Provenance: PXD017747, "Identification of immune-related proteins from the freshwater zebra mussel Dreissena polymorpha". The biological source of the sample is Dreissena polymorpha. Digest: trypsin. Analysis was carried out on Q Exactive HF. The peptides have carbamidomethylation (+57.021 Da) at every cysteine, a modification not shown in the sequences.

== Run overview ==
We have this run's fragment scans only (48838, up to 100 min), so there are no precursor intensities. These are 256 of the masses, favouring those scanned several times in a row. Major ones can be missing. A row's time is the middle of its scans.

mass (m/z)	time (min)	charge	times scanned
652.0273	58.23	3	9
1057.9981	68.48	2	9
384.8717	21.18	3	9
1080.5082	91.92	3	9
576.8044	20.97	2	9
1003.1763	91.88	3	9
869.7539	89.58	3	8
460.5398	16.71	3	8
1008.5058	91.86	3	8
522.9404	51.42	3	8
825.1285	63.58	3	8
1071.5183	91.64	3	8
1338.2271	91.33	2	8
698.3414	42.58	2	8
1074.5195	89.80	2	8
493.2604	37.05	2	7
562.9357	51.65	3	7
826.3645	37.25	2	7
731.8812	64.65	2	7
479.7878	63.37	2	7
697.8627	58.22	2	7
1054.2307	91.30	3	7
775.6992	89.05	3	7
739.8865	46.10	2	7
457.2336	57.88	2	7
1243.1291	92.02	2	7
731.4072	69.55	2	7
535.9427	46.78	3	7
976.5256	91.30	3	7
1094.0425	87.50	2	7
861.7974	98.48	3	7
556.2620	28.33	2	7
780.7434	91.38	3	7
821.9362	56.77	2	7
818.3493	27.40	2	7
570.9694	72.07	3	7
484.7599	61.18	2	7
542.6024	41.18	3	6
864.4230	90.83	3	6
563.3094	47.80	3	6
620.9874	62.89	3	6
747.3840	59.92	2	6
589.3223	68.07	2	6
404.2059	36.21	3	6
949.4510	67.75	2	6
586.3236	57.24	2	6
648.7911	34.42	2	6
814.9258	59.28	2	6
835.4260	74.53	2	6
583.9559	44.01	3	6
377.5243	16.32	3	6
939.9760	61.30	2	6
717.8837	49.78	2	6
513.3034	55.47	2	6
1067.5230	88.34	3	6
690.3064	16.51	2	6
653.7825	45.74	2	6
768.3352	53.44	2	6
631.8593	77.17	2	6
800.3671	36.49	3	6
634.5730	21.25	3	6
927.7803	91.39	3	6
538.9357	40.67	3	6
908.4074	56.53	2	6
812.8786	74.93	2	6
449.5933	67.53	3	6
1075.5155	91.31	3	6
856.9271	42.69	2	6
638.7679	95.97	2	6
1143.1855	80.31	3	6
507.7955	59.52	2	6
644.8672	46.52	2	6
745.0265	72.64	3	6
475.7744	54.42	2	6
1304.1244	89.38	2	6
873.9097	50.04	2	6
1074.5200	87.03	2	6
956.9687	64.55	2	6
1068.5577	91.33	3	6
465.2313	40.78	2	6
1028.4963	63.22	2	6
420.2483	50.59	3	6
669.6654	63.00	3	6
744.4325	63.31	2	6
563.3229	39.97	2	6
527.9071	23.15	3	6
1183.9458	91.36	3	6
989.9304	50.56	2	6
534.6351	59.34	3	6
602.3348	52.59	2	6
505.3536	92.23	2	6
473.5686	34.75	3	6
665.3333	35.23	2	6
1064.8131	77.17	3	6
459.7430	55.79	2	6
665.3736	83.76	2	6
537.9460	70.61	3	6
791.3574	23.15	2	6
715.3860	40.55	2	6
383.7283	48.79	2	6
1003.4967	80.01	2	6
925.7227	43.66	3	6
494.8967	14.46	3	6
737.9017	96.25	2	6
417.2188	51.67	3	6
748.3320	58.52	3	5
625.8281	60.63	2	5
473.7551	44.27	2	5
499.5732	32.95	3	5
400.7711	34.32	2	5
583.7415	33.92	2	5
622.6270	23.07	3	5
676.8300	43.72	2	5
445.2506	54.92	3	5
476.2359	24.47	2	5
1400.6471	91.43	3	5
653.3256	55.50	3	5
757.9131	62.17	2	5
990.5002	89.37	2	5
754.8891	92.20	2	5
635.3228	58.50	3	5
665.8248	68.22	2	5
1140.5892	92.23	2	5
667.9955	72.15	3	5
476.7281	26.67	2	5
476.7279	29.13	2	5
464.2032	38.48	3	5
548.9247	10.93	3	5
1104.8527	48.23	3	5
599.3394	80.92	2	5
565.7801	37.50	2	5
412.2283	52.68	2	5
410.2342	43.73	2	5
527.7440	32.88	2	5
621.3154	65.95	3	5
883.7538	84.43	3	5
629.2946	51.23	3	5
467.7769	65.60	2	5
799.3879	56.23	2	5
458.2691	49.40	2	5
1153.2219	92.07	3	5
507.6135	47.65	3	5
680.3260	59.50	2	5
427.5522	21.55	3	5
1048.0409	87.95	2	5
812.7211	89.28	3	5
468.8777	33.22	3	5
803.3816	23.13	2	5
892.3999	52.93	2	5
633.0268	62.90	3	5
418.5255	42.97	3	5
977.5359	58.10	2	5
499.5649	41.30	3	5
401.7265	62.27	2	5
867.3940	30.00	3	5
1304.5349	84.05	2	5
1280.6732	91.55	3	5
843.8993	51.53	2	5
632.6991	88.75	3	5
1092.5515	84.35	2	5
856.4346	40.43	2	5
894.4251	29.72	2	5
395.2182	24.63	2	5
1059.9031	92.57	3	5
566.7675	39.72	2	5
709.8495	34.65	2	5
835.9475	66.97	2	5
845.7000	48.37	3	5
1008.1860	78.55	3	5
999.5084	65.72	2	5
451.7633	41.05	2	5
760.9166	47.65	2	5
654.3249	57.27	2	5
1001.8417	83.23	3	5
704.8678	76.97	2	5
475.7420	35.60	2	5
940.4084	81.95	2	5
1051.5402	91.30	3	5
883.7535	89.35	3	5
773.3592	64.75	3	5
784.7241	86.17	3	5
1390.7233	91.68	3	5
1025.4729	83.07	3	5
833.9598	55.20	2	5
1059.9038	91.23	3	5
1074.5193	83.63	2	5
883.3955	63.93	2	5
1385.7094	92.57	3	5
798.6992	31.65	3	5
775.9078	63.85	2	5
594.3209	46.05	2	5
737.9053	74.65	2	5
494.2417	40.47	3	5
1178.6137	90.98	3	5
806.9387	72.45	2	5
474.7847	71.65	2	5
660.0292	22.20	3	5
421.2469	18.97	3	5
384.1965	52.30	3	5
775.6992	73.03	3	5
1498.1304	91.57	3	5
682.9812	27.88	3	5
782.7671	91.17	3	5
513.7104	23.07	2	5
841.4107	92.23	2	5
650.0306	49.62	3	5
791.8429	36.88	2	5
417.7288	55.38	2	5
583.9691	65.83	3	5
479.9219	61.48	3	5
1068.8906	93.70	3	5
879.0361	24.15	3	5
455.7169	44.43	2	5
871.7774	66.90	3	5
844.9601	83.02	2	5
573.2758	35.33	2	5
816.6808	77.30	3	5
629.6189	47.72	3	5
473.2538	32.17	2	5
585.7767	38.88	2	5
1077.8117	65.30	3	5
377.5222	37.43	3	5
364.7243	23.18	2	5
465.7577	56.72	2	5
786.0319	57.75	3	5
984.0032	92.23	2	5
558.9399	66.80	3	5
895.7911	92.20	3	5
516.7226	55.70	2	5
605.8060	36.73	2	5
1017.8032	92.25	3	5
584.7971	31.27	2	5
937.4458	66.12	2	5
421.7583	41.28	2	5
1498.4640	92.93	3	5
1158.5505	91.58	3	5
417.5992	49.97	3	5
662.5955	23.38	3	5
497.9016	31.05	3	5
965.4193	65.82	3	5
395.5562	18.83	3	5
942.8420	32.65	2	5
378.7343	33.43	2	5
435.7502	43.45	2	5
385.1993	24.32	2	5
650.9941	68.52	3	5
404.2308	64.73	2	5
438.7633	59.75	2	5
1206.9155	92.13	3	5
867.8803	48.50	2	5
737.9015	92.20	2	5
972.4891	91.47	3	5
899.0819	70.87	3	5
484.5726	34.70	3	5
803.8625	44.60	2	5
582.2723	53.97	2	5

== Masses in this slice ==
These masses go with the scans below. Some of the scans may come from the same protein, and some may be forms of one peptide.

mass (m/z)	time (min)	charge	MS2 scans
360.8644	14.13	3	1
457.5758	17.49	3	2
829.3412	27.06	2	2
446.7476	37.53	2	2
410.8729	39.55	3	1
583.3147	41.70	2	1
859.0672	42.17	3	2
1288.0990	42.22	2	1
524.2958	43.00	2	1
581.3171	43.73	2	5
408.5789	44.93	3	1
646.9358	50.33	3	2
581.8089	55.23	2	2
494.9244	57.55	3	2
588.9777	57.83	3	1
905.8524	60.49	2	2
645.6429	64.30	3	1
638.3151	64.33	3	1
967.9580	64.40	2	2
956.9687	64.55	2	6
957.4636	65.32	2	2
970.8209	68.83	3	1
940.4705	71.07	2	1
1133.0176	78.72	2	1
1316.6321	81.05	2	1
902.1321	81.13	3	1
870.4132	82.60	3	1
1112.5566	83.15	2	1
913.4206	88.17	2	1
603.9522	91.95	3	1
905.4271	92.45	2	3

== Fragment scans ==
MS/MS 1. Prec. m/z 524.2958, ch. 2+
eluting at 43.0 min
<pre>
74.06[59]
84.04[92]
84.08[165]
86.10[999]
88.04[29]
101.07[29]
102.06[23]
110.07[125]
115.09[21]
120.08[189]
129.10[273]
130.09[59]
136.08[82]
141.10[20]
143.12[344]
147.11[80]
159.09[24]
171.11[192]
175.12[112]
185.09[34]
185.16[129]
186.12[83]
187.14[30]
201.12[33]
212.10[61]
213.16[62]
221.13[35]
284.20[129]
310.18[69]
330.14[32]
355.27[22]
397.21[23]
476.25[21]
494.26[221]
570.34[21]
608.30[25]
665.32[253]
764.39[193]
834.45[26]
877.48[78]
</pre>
Peptide call: GIIVGNPSYK, 0.99
Peak annotations:
84.08 imm(K-NH3)
86.10 imm(L/I)
129.10 y1-H2O
130.09 y1-NH3
136.08 imm(Y)
143.12 a2
147.11 y1
171.11 b2
185.09 internal PS
185.16 internal IV-CO
212.10 internal NP
213.16 internal IV
284.20 b3
310.18 y2
397.21 y3
476.25 y4-H2O
494.26 y4
608.30 y5
665.32 y6
764.39 y7
877.48 y8

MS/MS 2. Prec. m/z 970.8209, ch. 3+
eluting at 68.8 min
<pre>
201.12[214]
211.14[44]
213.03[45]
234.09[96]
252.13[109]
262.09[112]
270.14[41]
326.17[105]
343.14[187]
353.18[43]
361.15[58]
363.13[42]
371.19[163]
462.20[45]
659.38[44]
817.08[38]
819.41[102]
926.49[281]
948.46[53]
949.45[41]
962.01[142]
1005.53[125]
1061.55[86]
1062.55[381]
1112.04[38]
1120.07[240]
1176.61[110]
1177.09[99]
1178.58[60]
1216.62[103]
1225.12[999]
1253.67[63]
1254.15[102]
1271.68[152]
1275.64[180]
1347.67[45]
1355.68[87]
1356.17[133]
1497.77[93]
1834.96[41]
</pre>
Peptide call: VTCTPLDNSAPTRPEPILECSNGLLR, 0.99
Peak annotations:
201.12 b2
211.14 internal PL
234.09 internal TC-CO
252.13 internal APT-H2O
262.09 internal TC
270.14 internal APT
326.17 internal PLD
343.14 b3-H2O
361.15 b3
363.13 internal TCT
462.20 b4
659.38 y6
819.41 y7
926.49 y16²⁺
948.46 y8
962.01 y17²⁺
1005.53 y18²⁺
1061.55 y9
1062.55 y19²⁺
1120.07 y20²⁺
1176.61 y21²⁺
1216.62 y22-NH3²⁺
1225.12 y22²⁺
1253.67 y11-H2O
1271.68 y11
1275.64 y23²⁺
1355.68 y24²⁺
1497.77 y13
1834.96 y16-NH3

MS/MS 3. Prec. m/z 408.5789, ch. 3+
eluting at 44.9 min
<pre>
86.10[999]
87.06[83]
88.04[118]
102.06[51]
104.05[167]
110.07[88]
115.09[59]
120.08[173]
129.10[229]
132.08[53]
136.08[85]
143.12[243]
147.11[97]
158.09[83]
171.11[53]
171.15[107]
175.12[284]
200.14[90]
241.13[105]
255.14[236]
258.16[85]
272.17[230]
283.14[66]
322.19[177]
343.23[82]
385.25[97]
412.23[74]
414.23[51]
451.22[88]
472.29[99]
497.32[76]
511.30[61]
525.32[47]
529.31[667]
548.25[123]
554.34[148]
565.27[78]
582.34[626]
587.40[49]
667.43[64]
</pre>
Peptide call: TRPGLGIGSLPR, 0.99
Peak annotations:
86.10 imm(L/I)
143.12 internal GL-CO
158.09 y1-NH3
171.11 internal GL
175.12 y1
241.13 b2-NH3
255.14 y2-NH3
258.16 b2
272.17 y2
385.25 y3
412.23 b4
472.29 y4
497.32 a5
511.30 y5-H2O
525.32 b5
529.31 y5
554.34 a6
582.34 b6

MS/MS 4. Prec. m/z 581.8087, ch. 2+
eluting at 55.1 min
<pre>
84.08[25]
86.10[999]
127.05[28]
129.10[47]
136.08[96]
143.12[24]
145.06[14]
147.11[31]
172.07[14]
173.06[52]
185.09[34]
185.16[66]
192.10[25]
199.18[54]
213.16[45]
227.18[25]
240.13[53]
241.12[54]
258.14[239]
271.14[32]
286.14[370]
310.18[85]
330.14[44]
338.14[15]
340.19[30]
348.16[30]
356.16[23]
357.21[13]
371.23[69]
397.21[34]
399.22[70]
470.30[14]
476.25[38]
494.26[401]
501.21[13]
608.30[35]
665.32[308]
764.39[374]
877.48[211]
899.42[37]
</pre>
Compared with scan 1, this peptide measures about 115.03 Da heavier. The peaks in common include scan 1's y1, y2, y3, y4, y5, y6, y7 and y8. Shifted by that mass: scan 1's b2 to 286.14 (b3 here), b3 to 399.22 (b4 here).
Peptide call: N(deam)GIIVGNPSYK, 0.98
Peak annotations:
84.08 imm(K-NH3)
86.10 imm(L/I)
129.10 y1-H2O
136.08 imm(Y)
145.06 a2
147.11 y1
172.07 internal GN
173.06 b2
185.09 internal PS
185.16 internal IV-CO
199.18 internal II-CO
213.16 internal IV
227.18 internal II
258.14 a3
271.14 internal VGN
286.14 b3
310.18 y2
330.14 internal PSY-H2O
348.16 internal PSY
356.16 internal GNPS
371.23 a4
397.21 y3
399.22 b4
476.25 y4-H2O
494.26 y4
608.30 y5
665.32 y6
764.39 y7
877.48 y8

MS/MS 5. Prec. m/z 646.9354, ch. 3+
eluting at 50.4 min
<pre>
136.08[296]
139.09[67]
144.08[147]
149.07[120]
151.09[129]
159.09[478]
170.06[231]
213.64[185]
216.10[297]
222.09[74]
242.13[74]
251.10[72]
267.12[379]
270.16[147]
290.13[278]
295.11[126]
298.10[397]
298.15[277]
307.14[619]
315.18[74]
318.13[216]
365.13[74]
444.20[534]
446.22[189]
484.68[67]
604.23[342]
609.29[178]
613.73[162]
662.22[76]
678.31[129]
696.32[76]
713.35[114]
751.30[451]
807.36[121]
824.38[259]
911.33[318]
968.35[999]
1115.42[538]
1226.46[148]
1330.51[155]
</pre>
Peptide call: KWMYSQFGCFCHCK, 0.99
Peak annotations:
136.08 imm(Y)
159.09 imm(W)
216.10 internal SQ
251.10 internal YS
267.12 internal MY-CO
290.13 internal WM-CO
295.11 internal MY
298.10 internal CH
298.15 b2-NH3
307.14 y2
315.18 b2
318.13 internal WM
365.13 internal FGC
444.20 y3
446.22 b3
484.68 y7²⁺
604.23 y4
609.29 b4
613.73 y9-NH3²⁺
678.31 b5-H2O
696.32 b5
751.30 y5
807.36 b6-NH3
824.38 b6
911.33 y6
968.35 y7
1115.42 y8
1226.46 y9-NH3
1330.51 y10

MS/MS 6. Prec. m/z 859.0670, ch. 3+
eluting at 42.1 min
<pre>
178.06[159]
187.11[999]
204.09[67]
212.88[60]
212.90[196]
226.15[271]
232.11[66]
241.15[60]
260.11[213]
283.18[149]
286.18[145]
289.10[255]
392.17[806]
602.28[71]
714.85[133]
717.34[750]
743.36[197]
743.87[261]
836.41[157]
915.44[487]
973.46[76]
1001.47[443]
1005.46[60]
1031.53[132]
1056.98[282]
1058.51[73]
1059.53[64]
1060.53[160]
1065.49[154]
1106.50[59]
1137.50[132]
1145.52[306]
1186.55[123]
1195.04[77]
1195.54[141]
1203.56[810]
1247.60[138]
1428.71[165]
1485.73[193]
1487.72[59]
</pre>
Peptide call: SVVCQGDGTWGPKPTCKPLDCGR, 0.99
Peak annotations:
187.11 b2
226.15 internal PK
232.11 internal VC-CO
260.11 internal VC
283.18 internal GPK
286.18 b3
289.10 internal CQ
392.17 y3
602.28 y10²⁺
714.85 y12²⁺
717.34 y6
743.36 y13²⁺
743.87 y13²⁺ 13C
836.41 y14²⁺
915.44 y16²⁺
1001.47 y18²⁺
1005.46 y8
1056.98 y19-NH3²⁺
1065.49 y19²⁺
1106.50 y9
1145.52 y20²⁺
1195.04 y21²⁺
1195.54 y21²⁺ 13C
1203.56 y10
1428.71 y12
1485.73 y13

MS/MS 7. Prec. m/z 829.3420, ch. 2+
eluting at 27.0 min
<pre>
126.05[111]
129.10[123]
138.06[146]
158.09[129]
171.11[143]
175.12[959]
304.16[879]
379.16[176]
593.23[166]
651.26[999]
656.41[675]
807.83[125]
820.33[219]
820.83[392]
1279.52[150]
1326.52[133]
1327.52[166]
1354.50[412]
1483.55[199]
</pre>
Peptide call: IGADSTSAPNECEER and a sodium ion in place of a proton (+21.982 Da), position not fixed by the fragments, 0.40
Peak annotations:
158.09 y1-NH3
171.11 b2
175.12 y1
304.16 y2
379.16 b4
593.23 y4
820.33 precursor-H2O²⁺
820.83 precursor-NH3²⁺
1279.52 y11
1326.52 a13
1327.52 a13 13C
1354.50 b13
1483.55 b14

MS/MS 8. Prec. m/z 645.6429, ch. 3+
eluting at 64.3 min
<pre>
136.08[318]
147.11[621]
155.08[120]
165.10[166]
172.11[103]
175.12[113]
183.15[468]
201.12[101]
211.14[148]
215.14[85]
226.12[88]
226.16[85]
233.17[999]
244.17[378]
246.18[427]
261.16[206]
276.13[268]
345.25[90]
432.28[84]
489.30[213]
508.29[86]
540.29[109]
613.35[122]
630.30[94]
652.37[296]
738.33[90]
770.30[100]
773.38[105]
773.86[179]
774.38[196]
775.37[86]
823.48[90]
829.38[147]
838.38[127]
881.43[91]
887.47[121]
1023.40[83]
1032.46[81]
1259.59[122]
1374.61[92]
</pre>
Peptide call: IFQATDGGIENDYGSVVK with a sodium ion in place of a proton (+21.982 Da); the site is not settled, 0.90
Peak annotations:
136.08 imm(Y)
147.11 y1
233.17 a2
246.18 y2
261.16 b2
276.13 internal FQ
345.25 y3
432.28 y4
489.30 y5
630.30 y12²⁺
652.37 y6
738.33 y14²⁺
773.86 y15²⁺
829.38 y16-NH3²⁺
881.43 y8
1032.46 y9
1259.59 y12
1374.61 y13

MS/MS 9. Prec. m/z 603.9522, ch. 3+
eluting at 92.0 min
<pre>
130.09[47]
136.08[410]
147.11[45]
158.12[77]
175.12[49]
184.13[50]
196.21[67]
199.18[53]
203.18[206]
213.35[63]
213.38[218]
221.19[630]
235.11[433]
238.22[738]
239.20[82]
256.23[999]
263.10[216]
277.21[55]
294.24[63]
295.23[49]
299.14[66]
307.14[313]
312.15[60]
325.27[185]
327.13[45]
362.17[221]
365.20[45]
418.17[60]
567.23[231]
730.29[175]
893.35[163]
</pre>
Peptide call: DFVLLDTLYYMECK, 0.99
Peak annotations:
130.09 y1-NH3
136.08 imm(Y)
147.11 y1
235.11 a2
263.10 b2
307.14 y2
362.17 b3
418.17 y3-H2O
567.23 y4
730.29 y5
893.35 y6

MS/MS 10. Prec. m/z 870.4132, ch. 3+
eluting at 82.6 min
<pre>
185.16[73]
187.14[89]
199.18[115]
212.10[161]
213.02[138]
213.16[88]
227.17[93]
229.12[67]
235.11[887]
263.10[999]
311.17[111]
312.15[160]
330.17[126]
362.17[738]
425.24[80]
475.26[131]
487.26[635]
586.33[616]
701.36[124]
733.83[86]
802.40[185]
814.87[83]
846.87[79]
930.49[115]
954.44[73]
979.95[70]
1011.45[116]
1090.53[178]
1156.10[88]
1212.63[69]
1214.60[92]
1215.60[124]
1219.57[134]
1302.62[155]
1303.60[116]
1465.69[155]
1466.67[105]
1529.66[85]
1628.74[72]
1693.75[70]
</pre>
Peptide call: DFVLLDTLYYM(ox)ECKTDVPNTR, 0.99
Peak annotations:
185.16 internal VL-CO
199.18 internal LL-CO
212.10 internal PN
213.16 internal VL
227.17 internal LL
229.12 internal LD
235.11 a2
263.10 b2
311.17 internal VPN
312.15 internal DVP
330.17 internal LDT
362.17 b3
475.26 b4
487.26 y4
586.33 y5
701.36 y6
802.40 y7
814.87 y13-CH4SO²⁺
846.87 y13²⁺
930.49 y8
1011.45 y16²⁺
1090.53 y9
1219.57 y10
1302.62 y11-CH4SO
1628.74 y13-CH4SO

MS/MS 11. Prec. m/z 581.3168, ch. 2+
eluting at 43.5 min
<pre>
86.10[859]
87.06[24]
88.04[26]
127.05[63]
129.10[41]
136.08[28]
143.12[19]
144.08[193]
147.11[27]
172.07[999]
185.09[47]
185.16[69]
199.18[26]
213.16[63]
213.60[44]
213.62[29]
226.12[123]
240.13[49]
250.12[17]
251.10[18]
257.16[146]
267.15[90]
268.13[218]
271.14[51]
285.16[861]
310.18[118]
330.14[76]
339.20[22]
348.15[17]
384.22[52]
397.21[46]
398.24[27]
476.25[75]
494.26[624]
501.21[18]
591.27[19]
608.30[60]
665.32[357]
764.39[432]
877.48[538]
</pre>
Compared with scan 4, the neutral mass is about 0.98 Da lighter. Recurring here: scan 4's y1, y2, y3, y4, y5, y6, y7 and y8. Shifted by that mass: that scan's b2 to 172.07, b3 to 285.16, b4 to 398.24.
Peptide call: NGIIVGNPSYK, 0.99
Peak annotations:
86.10 imm(L/I)
87.06 a1
129.10 y1-H2O
136.08 imm(Y)
144.08 a2
147.11 y1
172.07 b2
185.09 internal PS
185.16 internal IV-CO
213.16 internal IV
251.10 internal SY
257.16 a3
267.15 b3-H2O
268.13 b3-NH3
271.14 internal VGN
285.16 b3
310.18 y2
330.14 internal PSY-H2O
348.15 internal PSY
384.22 internal IVGN
397.21 y3
398.24 b4
476.25 y4-H2O
494.26 y4
608.30 y5
665.32 y6
764.39 y7
877.48 y8

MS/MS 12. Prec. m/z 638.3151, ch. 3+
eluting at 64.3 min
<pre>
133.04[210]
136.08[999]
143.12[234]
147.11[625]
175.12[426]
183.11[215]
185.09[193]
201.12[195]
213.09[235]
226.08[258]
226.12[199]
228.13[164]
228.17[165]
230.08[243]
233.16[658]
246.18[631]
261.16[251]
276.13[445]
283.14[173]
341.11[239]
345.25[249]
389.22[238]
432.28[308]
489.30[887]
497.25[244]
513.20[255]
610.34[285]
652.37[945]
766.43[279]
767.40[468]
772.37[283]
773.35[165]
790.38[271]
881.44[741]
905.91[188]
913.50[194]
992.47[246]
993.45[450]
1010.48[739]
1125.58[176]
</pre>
Compared with scan 8, the neutral mass is about 21.98 Da lighter. Shared peaks include scan 8's b2, y1, y2, y3, y4, y5, y6 and y8. Moved by the same mass: scan 8's y9 to 1010.48.
Peptide call: IFQATDGGIENDYGSVVK, 0.99
Peak annotations:
136.08 imm(Y)
147.11 y1
228.13 internal GGI
228.17 y2-H2O
230.08 internal ND
233.16 a2
246.18 y2
261.16 b2
276.13 internal FQ
345.25 y3
389.22 b3
432.28 y4
489.30 y5
652.37 y6
767.40 y7
772.37 b8-H2O
773.35 b8-NH3
790.38 b8
881.44 y8
992.47 y9-H2O
993.45 y9-NH3
1010.48 y9

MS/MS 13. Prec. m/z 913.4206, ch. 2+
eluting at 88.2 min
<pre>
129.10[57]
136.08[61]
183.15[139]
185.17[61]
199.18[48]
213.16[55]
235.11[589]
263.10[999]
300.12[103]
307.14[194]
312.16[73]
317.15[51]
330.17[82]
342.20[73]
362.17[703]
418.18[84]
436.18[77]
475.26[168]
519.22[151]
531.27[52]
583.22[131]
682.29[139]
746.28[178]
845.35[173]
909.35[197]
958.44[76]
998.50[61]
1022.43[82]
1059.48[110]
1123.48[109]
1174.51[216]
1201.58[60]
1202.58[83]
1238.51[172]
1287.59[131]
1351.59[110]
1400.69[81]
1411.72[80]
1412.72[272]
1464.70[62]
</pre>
Compared with scan 9, this peptide measures about 15.99 Da heavier. Recurring here: that scan's b2, b3 and y2. Shifted by that mass: that scan's y4 to 583.22, y5 to 746.28, y6 to 909.35.
Peptide call: DFVLLDTLYYM(ox)ECK, 0.99
Peak annotations:
129.10 y1-H2O
136.08 imm(Y)
185.17 internal VL-CO
213.16 internal VL
235.11 a2
263.10 b2
307.14 y2
312.16 internal LDT-H2O
330.17 internal LDT
342.20 internal LLD
362.17 b3
418.18 y3-H2O
436.18 y3
475.26 b4
519.22 y4-CH4SO
583.22 y4
682.29 y5-CH4SO
746.28 y5
845.35 y6-CH4SO
909.35 y6
958.44 y7-CH4SO
1022.43 y7
1059.48 y8-CH4SO
1123.48 y8
1174.51 y9-CH4SO
1238.51 y9
1287.59 y10-CH4SO
1351.59 y10
1400.69 y11-CH4SO

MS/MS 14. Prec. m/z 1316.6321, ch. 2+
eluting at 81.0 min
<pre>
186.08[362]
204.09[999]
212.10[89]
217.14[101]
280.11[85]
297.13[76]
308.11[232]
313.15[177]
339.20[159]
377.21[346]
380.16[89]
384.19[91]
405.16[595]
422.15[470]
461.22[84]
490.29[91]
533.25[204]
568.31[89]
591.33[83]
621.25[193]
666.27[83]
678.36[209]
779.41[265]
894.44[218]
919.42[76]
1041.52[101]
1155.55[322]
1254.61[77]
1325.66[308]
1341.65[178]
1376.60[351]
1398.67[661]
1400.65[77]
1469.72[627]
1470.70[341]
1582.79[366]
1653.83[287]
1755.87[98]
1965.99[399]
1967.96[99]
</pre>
Peptide call: MLCFNPNTALAGSVNFDTSTITEK as its M+1 isotope, 0.99
Peak annotations:
212.10 internal NP
217.14 a2
280.11 internal CF-CO
308.11 internal CF
313.15 internal PNT
377.21 y3
384.19 internal PNTA
405.16 b3
422.15 internal CFN
490.29 y4
591.33 y5
666.27 b5
678.36 y6
779.41 y7
894.44 y8
1041.52 y9
1155.55 y10
1254.61 y11
1341.65 y12
1398.67 y13
1469.72 y14
1582.79 y15
1653.83 y16
1965.99 y19

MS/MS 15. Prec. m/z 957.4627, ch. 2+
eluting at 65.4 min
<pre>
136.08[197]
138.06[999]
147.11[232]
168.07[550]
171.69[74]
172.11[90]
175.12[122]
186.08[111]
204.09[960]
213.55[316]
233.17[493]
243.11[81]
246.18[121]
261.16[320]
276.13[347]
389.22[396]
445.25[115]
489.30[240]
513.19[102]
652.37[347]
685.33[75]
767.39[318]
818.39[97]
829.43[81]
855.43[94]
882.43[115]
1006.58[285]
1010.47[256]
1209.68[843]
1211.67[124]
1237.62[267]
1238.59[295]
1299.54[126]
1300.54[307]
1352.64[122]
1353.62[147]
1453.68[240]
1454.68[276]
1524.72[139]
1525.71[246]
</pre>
Relative to scan 12, this peptide measures about 0.99 Da heavier. The peaks in common include scan 12's b2, b3, y1, y2, y5, y6 and y7. Shifted by that mass: that scan's y8 to 882.43.
Peptide call: IFQATDGGIEN(deam)DYGSVVK, 0.80; or IFQATDGGIENDYGSVVK as its M+1 isotope, 0.10
Deamidation and a 13C precursor both add about 1 Da.
Peak annotations under the best match:
136.08 imm(Y)
147.11 y1
233.17 a2
246.18 y2
261.16 b2
389.22 b3
489.30 y5
652.37 y6
767.39 y7
818.39 y16-H2O²⁺
882.43 y8
1238.59 y12
1353.62 y13
1454.68 y14
1525.71 y15

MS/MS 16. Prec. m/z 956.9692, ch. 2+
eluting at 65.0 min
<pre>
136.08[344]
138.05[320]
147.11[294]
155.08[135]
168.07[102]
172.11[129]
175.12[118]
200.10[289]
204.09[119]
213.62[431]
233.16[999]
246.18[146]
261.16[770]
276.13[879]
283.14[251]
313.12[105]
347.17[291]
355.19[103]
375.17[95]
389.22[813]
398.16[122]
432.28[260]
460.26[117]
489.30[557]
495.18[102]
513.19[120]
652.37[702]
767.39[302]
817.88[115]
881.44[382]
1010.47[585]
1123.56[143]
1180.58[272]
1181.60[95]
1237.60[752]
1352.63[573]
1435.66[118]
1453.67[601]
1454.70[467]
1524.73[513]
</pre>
The same neutral mass as scan 12, at another charge. Recurring here: that scan's y1, y2, y4, y5, y6, y7, y8 and y9.
Peptide call: IFQATDGGIENDYGSVVK, 0.99
Peak annotations:
136.08 imm(Y)
147.11 y1
172.11 internal QA-CO
200.10 internal QA
233.16 a2
246.18 y2
261.16 b2
276.13 internal FQ
347.17 internal FQA
389.22 b3
432.28 y4
460.26 b4
489.30 y5
652.37 y6
767.39 y7
817.88 y16-H2O²⁺
881.44 y8
1010.47 y9
1123.56 y10
1180.58 y11
1237.60 y12
1352.63 y13
1435.66 y14-H2O
1453.67 y14
1524.73 y15

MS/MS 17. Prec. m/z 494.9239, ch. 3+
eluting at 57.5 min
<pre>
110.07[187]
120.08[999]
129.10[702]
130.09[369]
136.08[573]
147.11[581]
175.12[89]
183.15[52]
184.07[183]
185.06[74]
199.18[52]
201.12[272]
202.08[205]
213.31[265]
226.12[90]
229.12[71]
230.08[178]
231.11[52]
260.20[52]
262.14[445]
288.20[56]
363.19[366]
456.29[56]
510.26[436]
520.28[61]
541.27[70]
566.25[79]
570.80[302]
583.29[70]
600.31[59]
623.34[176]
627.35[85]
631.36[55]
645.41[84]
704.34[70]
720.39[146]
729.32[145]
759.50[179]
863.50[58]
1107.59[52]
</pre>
Peptide call: NDLTRYPLFTDK, 0.99
Peak annotations:
120.08 imm(F)
129.10 y1-H2O
130.09 y1-NH3
136.08 imm(Y)
147.11 y1
201.12 internal DL-CO
202.08 a2
229.12 internal DL
230.08 b2
262.14 y2
363.19 y3
510.26 y4
520.28 y8²⁺
570.80 y9²⁺
583.29 b5-NH3
600.31 b5
623.34 y5
627.35 y10²⁺
720.39 y6

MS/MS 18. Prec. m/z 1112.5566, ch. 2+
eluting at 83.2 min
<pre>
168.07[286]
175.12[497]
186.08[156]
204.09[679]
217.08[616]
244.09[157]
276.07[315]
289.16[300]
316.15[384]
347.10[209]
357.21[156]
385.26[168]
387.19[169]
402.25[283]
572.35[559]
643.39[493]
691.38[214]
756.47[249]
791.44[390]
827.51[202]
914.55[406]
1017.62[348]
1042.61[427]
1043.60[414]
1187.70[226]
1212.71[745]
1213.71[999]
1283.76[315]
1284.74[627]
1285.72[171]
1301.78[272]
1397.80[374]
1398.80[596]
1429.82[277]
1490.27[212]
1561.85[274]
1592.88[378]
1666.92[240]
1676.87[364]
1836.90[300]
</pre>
Peptide call: DCNELYQNGILISGVYPIR, 0.99
Peak annotations:
175.12 y1
276.07 b2
357.21 internal ISGV
385.26 y3
791.44 y7
1017.62 y9
1283.76 y12-H2O
1284.74 y12-NH3
1301.78 y12
1429.82 y13
1592.88 y14

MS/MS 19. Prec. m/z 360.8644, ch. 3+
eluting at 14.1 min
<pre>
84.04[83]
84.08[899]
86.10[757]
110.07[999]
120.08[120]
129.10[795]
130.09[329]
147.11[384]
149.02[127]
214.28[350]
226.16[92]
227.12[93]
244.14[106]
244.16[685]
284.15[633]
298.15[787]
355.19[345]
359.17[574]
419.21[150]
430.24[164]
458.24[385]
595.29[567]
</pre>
Peptide call: SRDVHLEPK, 0.99
Peak annotations:
84.04 imm(E-H2O)
84.08 imm(K-NH3)
86.10 imm(L/I)
110.07 imm(H)
129.10 y1-H2O
130.09 y1-NH3
147.11 y1
226.16 y2-H2O
227.12 b2-NH3
244.14 b2
244.16 y2
298.15 b5²⁺
355.19 y3-H2O
359.17 b3
419.21 b7²⁺
430.24 a4
458.24 b4
595.29 b5

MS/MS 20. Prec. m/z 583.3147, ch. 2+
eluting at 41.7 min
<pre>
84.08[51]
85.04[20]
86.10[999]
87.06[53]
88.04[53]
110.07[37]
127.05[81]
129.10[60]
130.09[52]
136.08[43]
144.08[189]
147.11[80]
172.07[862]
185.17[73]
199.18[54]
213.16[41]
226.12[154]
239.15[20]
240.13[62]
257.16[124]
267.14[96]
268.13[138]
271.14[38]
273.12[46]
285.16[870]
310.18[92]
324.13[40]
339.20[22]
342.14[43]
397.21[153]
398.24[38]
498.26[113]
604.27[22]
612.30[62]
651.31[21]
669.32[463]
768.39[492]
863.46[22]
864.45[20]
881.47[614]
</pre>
Peptide call: NGIIVGNTSYK, 0.99
Peak annotations:
84.08 imm(K-NH3)
86.10 imm(L/I)
87.06 a1
129.10 y1-H2O
130.09 y1-NH3
136.08 imm(Y)
144.08 a2
147.11 y1
172.07 b2
185.17 internal IV-CO
213.16 internal IV
257.16 a3
267.14 b3-H2O
268.13 b3-NH3
271.14 internal VGN
273.12 internal GNT
285.16 b3
310.18 y2
397.21 y3
398.24 b4
498.26 y4
612.30 y5
651.31 y6-H2O
669.32 y6
768.39 y7
863.46 y8-H2O
864.45 y8-NH3
881.47 y8

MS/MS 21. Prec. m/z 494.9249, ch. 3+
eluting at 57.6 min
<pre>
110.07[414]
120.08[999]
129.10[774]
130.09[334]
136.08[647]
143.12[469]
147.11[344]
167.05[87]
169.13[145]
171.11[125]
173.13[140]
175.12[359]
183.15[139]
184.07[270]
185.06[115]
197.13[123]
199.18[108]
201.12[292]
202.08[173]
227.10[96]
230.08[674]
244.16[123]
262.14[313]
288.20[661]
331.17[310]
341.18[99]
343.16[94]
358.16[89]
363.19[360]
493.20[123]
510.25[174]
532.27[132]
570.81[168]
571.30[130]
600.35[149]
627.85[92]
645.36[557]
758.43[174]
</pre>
The same precursor as scan 17 and at about the same time. Recurring here: scan 17's b2, y1, y2, y3, y4 and y9²⁺.
Peptide call: NDLTRYPLFTDK, 0.99
Peak annotations:
120.08 imm(F)
129.10 y1-H2O
130.09 y1-NH3
136.08 imm(Y)
147.11 y1
202.08 a2
230.08 b2
262.14 y2
343.16 b3
363.19 y3
510.25 y4
570.81 y9²⁺

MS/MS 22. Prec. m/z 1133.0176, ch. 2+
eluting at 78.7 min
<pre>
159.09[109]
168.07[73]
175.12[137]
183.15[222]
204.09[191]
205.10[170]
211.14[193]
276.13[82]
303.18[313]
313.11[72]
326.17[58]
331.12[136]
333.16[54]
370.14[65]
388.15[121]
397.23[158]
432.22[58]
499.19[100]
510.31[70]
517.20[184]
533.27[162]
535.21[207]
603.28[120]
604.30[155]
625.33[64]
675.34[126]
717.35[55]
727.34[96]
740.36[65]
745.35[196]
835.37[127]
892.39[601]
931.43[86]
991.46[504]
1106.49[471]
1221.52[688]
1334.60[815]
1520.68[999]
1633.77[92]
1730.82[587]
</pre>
Peptide call: FGAGSDPIWLDDVGCAATEQR, 0.99
Peak annotations:
159.09 imm(W)
175.12 y1
183.15 internal PI-CO
205.10 b2
211.14 internal PI
276.13 b3
303.18 y2
326.17 internal DPI
331.12 internal AGSD
333.16 b4
397.23 internal PIW
432.22 y3
510.31 internal PIWL
517.20 b6-H2O
533.27 y4
535.21 b6
604.30 y5
625.33 internal PIWLD
675.34 y6
727.34 b8-H2O
740.36 internal PIWLDD
745.35 b8
835.37 y7
892.39 y8
931.43 b9
991.46 y9
1106.49 y10
1221.52 y11
1334.60 y12
1520.68 y13
1633.77 y14
1730.82 y15

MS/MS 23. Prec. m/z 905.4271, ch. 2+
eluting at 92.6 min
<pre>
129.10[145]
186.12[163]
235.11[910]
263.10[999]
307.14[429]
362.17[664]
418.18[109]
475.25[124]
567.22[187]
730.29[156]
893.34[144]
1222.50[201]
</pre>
Same neutral mass as scan 9, at another charge. Recurring here: scan 9's b2, b3, y2, y4, y5 and y6.
Peptide call: DFVLLDTLYYMECK, 0.99
Peak annotations:
129.10 y1-H2O
235.11 a2
263.10 b2
307.14 y2
362.17 b3
418.18 y3-H2O
475.25 b4
567.22 y4
730.29 y5
893.34 y6
1222.50 y9

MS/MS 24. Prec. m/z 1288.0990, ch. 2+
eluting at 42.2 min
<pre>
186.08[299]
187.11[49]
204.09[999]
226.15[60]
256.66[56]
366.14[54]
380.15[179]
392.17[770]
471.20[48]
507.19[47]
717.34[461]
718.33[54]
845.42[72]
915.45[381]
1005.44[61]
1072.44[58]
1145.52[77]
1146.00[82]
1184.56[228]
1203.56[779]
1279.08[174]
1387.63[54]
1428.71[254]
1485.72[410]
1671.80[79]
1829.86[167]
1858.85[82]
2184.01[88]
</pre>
The same neutral mass as scan 6, in a different charge state and at about the same time. The peaks in common include scan 6's y3, y6, y8, y10, y12, y13, y16²⁺ and y20²⁺.
Peptide call: SVVCQGDGTWGPKPTCKPLDCGR, 0.99
Peak annotations:
187.11 b2
226.15 internal PK
392.17 y3
507.19 y4
717.34 y6
845.42 y7
915.45 y16²⁺
1005.44 y8
1072.44 b10-H2O
1145.52 y20²⁺
1203.56 y10
1279.08 precursor-H2O²⁺
1428.71 y12
1485.72 y13
1671.80 y14
1829.86 y16
1858.85 b17
2184.01 b20

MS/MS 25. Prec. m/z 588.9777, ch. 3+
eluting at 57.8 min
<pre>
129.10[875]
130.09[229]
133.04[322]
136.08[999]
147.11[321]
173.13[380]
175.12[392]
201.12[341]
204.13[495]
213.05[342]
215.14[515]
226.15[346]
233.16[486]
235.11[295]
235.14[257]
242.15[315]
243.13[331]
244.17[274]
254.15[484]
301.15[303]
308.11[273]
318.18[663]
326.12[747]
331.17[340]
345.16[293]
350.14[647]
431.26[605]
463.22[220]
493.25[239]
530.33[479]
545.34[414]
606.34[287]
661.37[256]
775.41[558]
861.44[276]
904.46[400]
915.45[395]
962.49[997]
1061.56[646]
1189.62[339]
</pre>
Peptide call: ISDFLQVTNSDERLK, 0.99
Peak annotations:
129.10 y1-H2O
130.09 y1-NH3
147.11 y1
173.13 a2
201.12 b2
350.14 internal SDF
463.22 b4
545.34 y4
861.44 y7
962.49 y8
1061.56 y9
1189.62 y10

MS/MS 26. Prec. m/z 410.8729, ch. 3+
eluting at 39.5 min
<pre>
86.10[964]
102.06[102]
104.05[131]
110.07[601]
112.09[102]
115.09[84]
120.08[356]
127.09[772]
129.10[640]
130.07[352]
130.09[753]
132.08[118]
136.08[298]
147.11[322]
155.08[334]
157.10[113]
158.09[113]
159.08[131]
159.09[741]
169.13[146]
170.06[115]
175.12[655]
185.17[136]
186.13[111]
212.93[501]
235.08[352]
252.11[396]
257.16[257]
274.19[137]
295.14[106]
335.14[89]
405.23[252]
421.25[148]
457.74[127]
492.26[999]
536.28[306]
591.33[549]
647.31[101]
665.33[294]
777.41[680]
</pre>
Peptide call: TTNHWVSMVR, 0.99
Peak annotations:
104.05 imm(M)
110.07 imm(H)
112.09 imm(R-NH3)
158.09 y1-NH3
159.09 imm(W)
175.12 y1
257.16 y2-NH3
274.19 y2
405.23 y3
457.74 y7²⁺
492.26 y4
591.33 y5
777.41 y6

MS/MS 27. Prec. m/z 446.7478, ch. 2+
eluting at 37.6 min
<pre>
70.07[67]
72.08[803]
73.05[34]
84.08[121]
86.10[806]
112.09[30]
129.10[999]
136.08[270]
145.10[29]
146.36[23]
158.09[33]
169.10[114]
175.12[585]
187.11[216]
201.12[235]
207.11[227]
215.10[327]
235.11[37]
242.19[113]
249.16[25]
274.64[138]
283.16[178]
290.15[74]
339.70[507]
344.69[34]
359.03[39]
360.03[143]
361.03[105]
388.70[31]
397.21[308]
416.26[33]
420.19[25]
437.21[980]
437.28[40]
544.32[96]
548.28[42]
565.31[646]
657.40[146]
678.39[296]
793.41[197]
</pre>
Peptide call: VDLKFDR, 0.99
Peak annotations:
72.08 imm(V)
84.08 imm(K-NH3)
86.10 imm(L/I)
112.09 imm(R-NH3)
158.09 y1-NH3
175.12 y1
187.11 a2
215.10 b2
242.19 internal LK
274.64 y4-NH3²⁺
283.16 y4²⁺
290.15 y2
339.70 y5²⁺
388.70 y6-NH3²⁺
397.21 y6²⁺
420.19 y3-NH3
437.21 y3
548.28 y4-NH3
565.31 y4
678.39 y5
793.41 y6

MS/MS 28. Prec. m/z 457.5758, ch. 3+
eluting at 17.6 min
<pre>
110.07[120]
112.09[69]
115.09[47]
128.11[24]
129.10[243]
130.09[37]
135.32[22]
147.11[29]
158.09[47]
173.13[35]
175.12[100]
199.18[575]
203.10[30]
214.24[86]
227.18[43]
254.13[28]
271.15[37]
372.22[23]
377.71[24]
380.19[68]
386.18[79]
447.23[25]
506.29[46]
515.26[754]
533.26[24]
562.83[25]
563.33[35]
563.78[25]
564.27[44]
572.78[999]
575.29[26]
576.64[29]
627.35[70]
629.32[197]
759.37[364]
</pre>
Peptide call: LIDGGRPSQSQGR, 0.99
Peak annotations:
112.09 imm(R-NH3)
158.09 y1-NH3
175.12 y1
199.18 a2
227.18 b2
271.15 internal GGR
380.19 y7²⁺
386.18 internal DGGR
447.23 y4
515.26 y10²⁺
563.78 y11-H2O²⁺
564.27 y11-NH3²⁺
572.78 y11²⁺
575.29 y5
629.32 y12²⁺
759.37 y7

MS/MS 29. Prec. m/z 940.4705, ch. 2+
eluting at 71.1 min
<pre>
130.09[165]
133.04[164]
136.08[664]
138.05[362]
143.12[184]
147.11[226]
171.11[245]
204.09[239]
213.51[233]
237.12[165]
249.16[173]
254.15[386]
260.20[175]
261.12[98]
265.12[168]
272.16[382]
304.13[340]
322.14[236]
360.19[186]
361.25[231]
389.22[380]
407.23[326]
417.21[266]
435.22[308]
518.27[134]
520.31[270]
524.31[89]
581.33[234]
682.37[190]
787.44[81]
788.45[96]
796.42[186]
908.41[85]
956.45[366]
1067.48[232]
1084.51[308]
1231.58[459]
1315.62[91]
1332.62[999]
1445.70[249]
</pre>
Peptide call: IGTYITFQCNTGYTLK, 0.99
Peak annotations:
130.09 y1-NH3
133.04 imm(C(cam))
136.08 imm(Y)
143.12 a2
147.11 y1
171.11 b2
237.12 internal TY-CO
254.15 b3-H2O
260.20 y2
265.12 internal TY
272.16 b3
304.13 internal GTY-H2O
322.14 internal GTY
361.25 y3
407.23 a4
417.21 b4-H2O
435.22 b4
524.31 y4
581.33 y5
682.37 y6
796.42 b7
956.45 y8
1067.48 b9-NH3
1084.51 b9
1231.58 y10
1332.62 y11
1445.70 y12

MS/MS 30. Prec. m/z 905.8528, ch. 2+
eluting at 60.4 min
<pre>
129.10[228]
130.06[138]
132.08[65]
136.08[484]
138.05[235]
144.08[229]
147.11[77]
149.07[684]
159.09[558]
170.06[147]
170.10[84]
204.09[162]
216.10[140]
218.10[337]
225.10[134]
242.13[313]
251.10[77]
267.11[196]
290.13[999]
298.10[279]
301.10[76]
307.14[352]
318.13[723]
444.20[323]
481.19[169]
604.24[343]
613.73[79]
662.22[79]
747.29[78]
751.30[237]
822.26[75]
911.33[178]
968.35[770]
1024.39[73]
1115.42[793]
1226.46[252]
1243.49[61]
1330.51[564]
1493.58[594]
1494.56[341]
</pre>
Relative to scan 5, this peptide measures about 128.09 Da lighter. Recurring here: scan 5's y2, y3, y4, y5, y6, y7, y8 and y10. Moved by the same mass: that scan's b3 to 318.13 (b2 here), b4 to 481.19 (b3 here).
Peptide call: WMYSQFGCFCHCK, 0.99
Peak annotations:
129.10 y1-H2O
136.08 imm(Y)
147.11 y1
159.09 imm(W)
216.10 internal SQ
251.10 internal YS
290.13 a2
298.10 internal CH
307.14 y2
318.13 b2
444.20 y3
481.19 b3
604.24 y4
613.73 y9-NH3²⁺
747.29 y11²⁺
751.30 y5
911.33 y6
968.35 y7
1115.42 y8
1226.46 y9-NH3
1243.49 y9
1330.51 y10
1493.58 y11

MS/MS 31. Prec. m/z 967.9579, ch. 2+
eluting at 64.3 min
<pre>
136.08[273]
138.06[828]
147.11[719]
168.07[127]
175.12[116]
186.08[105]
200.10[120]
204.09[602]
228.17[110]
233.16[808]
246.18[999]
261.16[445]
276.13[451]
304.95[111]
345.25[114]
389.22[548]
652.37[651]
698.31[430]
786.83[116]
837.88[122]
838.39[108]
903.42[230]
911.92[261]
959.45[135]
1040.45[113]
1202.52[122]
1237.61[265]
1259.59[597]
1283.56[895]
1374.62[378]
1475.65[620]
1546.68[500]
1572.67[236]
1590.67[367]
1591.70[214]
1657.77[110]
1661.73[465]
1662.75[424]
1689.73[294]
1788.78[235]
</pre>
Same neutral mass as scan 8, at another charge and at about the same time. A modification may sit on another residue here, which would move the fragments between the two sites. Shared peaks include that scan's b2, y1, y2, y3, y6, y12 and y13.
Peptide call: IFQATDGGIENDYGSVVK + a sodium ion in place of a proton (+21.982 Da) (site open), 0.90
Peak annotations:
136.08 imm(Y)
147.11 y1
200.10 internal QA
228.17 y2-H2O
233.16 a2
246.18 y2
261.16 b2
276.13 internal FQ
345.25 y3
389.22 b3
652.37 y6
837.88 y16²⁺
903.42 y8
959.45 precursor-NH3²⁺
1259.59 y12
1283.56 b12
1374.62 y13
1475.65 y14
1546.68 y15
1572.67 b15-H2O
1590.67 b15
1689.73 b16
1788.78 b17

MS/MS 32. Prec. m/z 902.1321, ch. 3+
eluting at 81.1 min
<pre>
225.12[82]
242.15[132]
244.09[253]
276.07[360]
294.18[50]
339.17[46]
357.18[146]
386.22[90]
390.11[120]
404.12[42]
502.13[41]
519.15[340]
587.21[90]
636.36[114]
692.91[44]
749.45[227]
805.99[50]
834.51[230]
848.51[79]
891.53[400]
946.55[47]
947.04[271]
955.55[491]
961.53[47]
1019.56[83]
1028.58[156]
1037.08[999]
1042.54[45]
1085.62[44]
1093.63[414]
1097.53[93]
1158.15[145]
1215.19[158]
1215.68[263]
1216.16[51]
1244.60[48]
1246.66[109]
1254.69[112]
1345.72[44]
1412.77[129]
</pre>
Peptide call: DCNELYQNGILISGVYPIRLPNR, 0.99
Peak annotations:
244.09 internal NE
276.07 b2
339.17 internal NEL-H2O
357.18 internal NEL
386.22 y3
390.11 b3
404.12 internal CNE
502.13 b4-NH3
519.15 b4
636.36 y11²⁺
692.91 y12²⁺
749.45 y13²⁺
805.99 y14²⁺
834.51 y15²⁺
848.51 y7-NH3
891.53 y16²⁺
946.55 y17-H2O²⁺
947.04 y17-NH3²⁺
955.55 y17²⁺
1028.58 y18-NH3²⁺
1037.08 y18²⁺
1093.63 y19²⁺
1158.15 y20²⁺
1254.69 y11-NH3

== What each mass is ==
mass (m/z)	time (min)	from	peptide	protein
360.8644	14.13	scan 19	SRDVHLEPK	Uncharacterized protein (A0A9D4FPZ4)
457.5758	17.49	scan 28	LIDGGRPSQSQGR	Uncharacterized protein (A0A9D4FPZ4)
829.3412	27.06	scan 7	IGADSTSAPNECEER, carrying a sodium ion in place of a proton (+21.982 Da) at an undetermined site (only a guess)	Sushi domain-containing protein (A0A9D4J3L5), if the peptide is right
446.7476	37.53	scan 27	VDLKFDR	Sushi domain-containing protein (A0A9D4J3L5)
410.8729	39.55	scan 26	TTNHWVSMVR	DUF885 domain-containing protein (A0A9D4G8J4)
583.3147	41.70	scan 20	NGIIVGNTSYK	Sushi domain-containing protein (A0A9D4J3L5)
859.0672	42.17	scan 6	SVVCQGDGTWGPKPTCKPLDCGR	a variant or close relative of Sushi domain-containing protein (A0A9D4J3L5)
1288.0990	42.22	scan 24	SVVCQGDGTWGPKPTCKPLDCGR	a variant or close relative of Sushi domain-containing protein (A0A9D4J3L5)
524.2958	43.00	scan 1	GIIVGNPSYK	a variant or close relative of Sushi domain-containing protein (A0A9D4J3L5)
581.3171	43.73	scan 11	NGIIVGNPSYK	a variant or close relative of Sushi domain-containing protein (A0A9D4J3L5)
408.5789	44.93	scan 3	TRPGLGIGSLPR	DUF885 domain-containing protein (A0A9D4G8J4)
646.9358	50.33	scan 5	KWMYSQFGCFCHCK	Sushi domain-containing protein (A0A9D4J3L5)
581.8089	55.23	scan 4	N(deam)GIIVGNPSYK	a variant or close relative of Sushi domain-containing protein (A0A9D4J3L5)
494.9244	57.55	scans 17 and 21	NDLTRYPLFTDK	Uncharacterized protein (A0A9D4FPZ4)
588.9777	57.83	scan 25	ISDFLQVTNSDERLK	Sulfotransferase domain-containing protein (A0A9D4J975)
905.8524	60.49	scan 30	WMYSQFGCFCHCK	Sushi domain-containing protein (A0A9D4J3L5)
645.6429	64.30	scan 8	IFQATDGGIENDYGSVVK + a sodium ion in place of a proton (+21.982 Da) (site open)	Sushi domain-containing protein (A0A9D4J3L5)
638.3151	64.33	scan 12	IFQATDGGIENDYGSVVK	Sushi domain-containing protein (A0A9D4J3L5)
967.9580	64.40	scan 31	IFQATDGGIENDYGSVVK and a sodium ion in place of a proton (+21.982 Da), position not fixed by the fragments	Sushi domain-containing protein (A0A9D4J3L5)
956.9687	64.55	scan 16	IFQATDGGIENDYGSVVK	Sushi domain-containing protein (A0A9D4J3L5)
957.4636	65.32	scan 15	IFQATDGGIEN(deam)DYGSVVK (uncertain)	Sushi domain-containing protein (A0A9D4J3L5)
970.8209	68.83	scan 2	VTCTPLDNSAPTRPEPILECSNGLLR	Uncharacterized protein (A0A9D4FPZ4)
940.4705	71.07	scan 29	IGTYITFQCNTGYTLK	a variant or close relative of Sushi domain-containing protein (A0A9D4J3L5)
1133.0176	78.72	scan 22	FGAGSDPIWLDDVGCAATEQR	Uncharacterized protein (A0A9D4FPZ4)
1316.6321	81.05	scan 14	MLCFNPNTALAGSVNFDTSTITEK as its M+1 isotope	Uncharacterized protein (A0A9D4FPZ4)
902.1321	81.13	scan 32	DCNELYQNGILISGVYPIRLPNR	Fibrinogen C-terminal domain-containing protein (A0A9D4MU65)
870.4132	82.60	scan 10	DFVLLDTLYYM(ox)ECKTDVPNTR	Sushi domain-containing protein (A0A9D4J3L5)
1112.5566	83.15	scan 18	DCNELYQNGILISGVYPIR	Fibrinogen C-terminal domain-containing protein (A0A9D4MU65)
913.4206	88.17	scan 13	DFVLLDTLYYM(ox)ECK	Sushi domain-containing protein (A0A9D4J3L5)
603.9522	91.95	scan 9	DFVLLDTLYYMECK	Sushi domain-containing protein (A0A9D4J3L5)
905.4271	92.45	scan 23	DFVLLDTLYYMECK	Sushi domain-containing protein (A0A9D4J3L5)

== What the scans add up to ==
- Scans 1, 4, 5, 6, 8, 9, 10, 11, 12, 13, 15, 16, 20, 23, 24, 27, 29, 30 and 31: 11 peptides of Sushi domain-containing protein (DPMN_152131, A0A9D4J3L5) or of its close relatives. Scan 7 may belong here too.
- Scans 2, 14, 17, 19, 21, 22 and 28: 6 peptides of Uncharacterized protein (DPMN_153448, A0A9D4FPZ4). These scans cover residues 36-48, 94-114, 214-237, 273-298, 304-312 and 469-480 of its 671 residues.
- Scans 3 and 26: 2 peptides of DUF885 domain-containing protein (DPMN_139419, A0A9D4G8J4). These scans cover residues 173-182 and 817-828 of its 1042 residues.
- Scans 18 and 32: 2 peptides of Fibrinogen C-terminal domain-containing protein (DPMN_007927, A0A9D4MU65). These scans cover residues 109-131 of its 390 residues.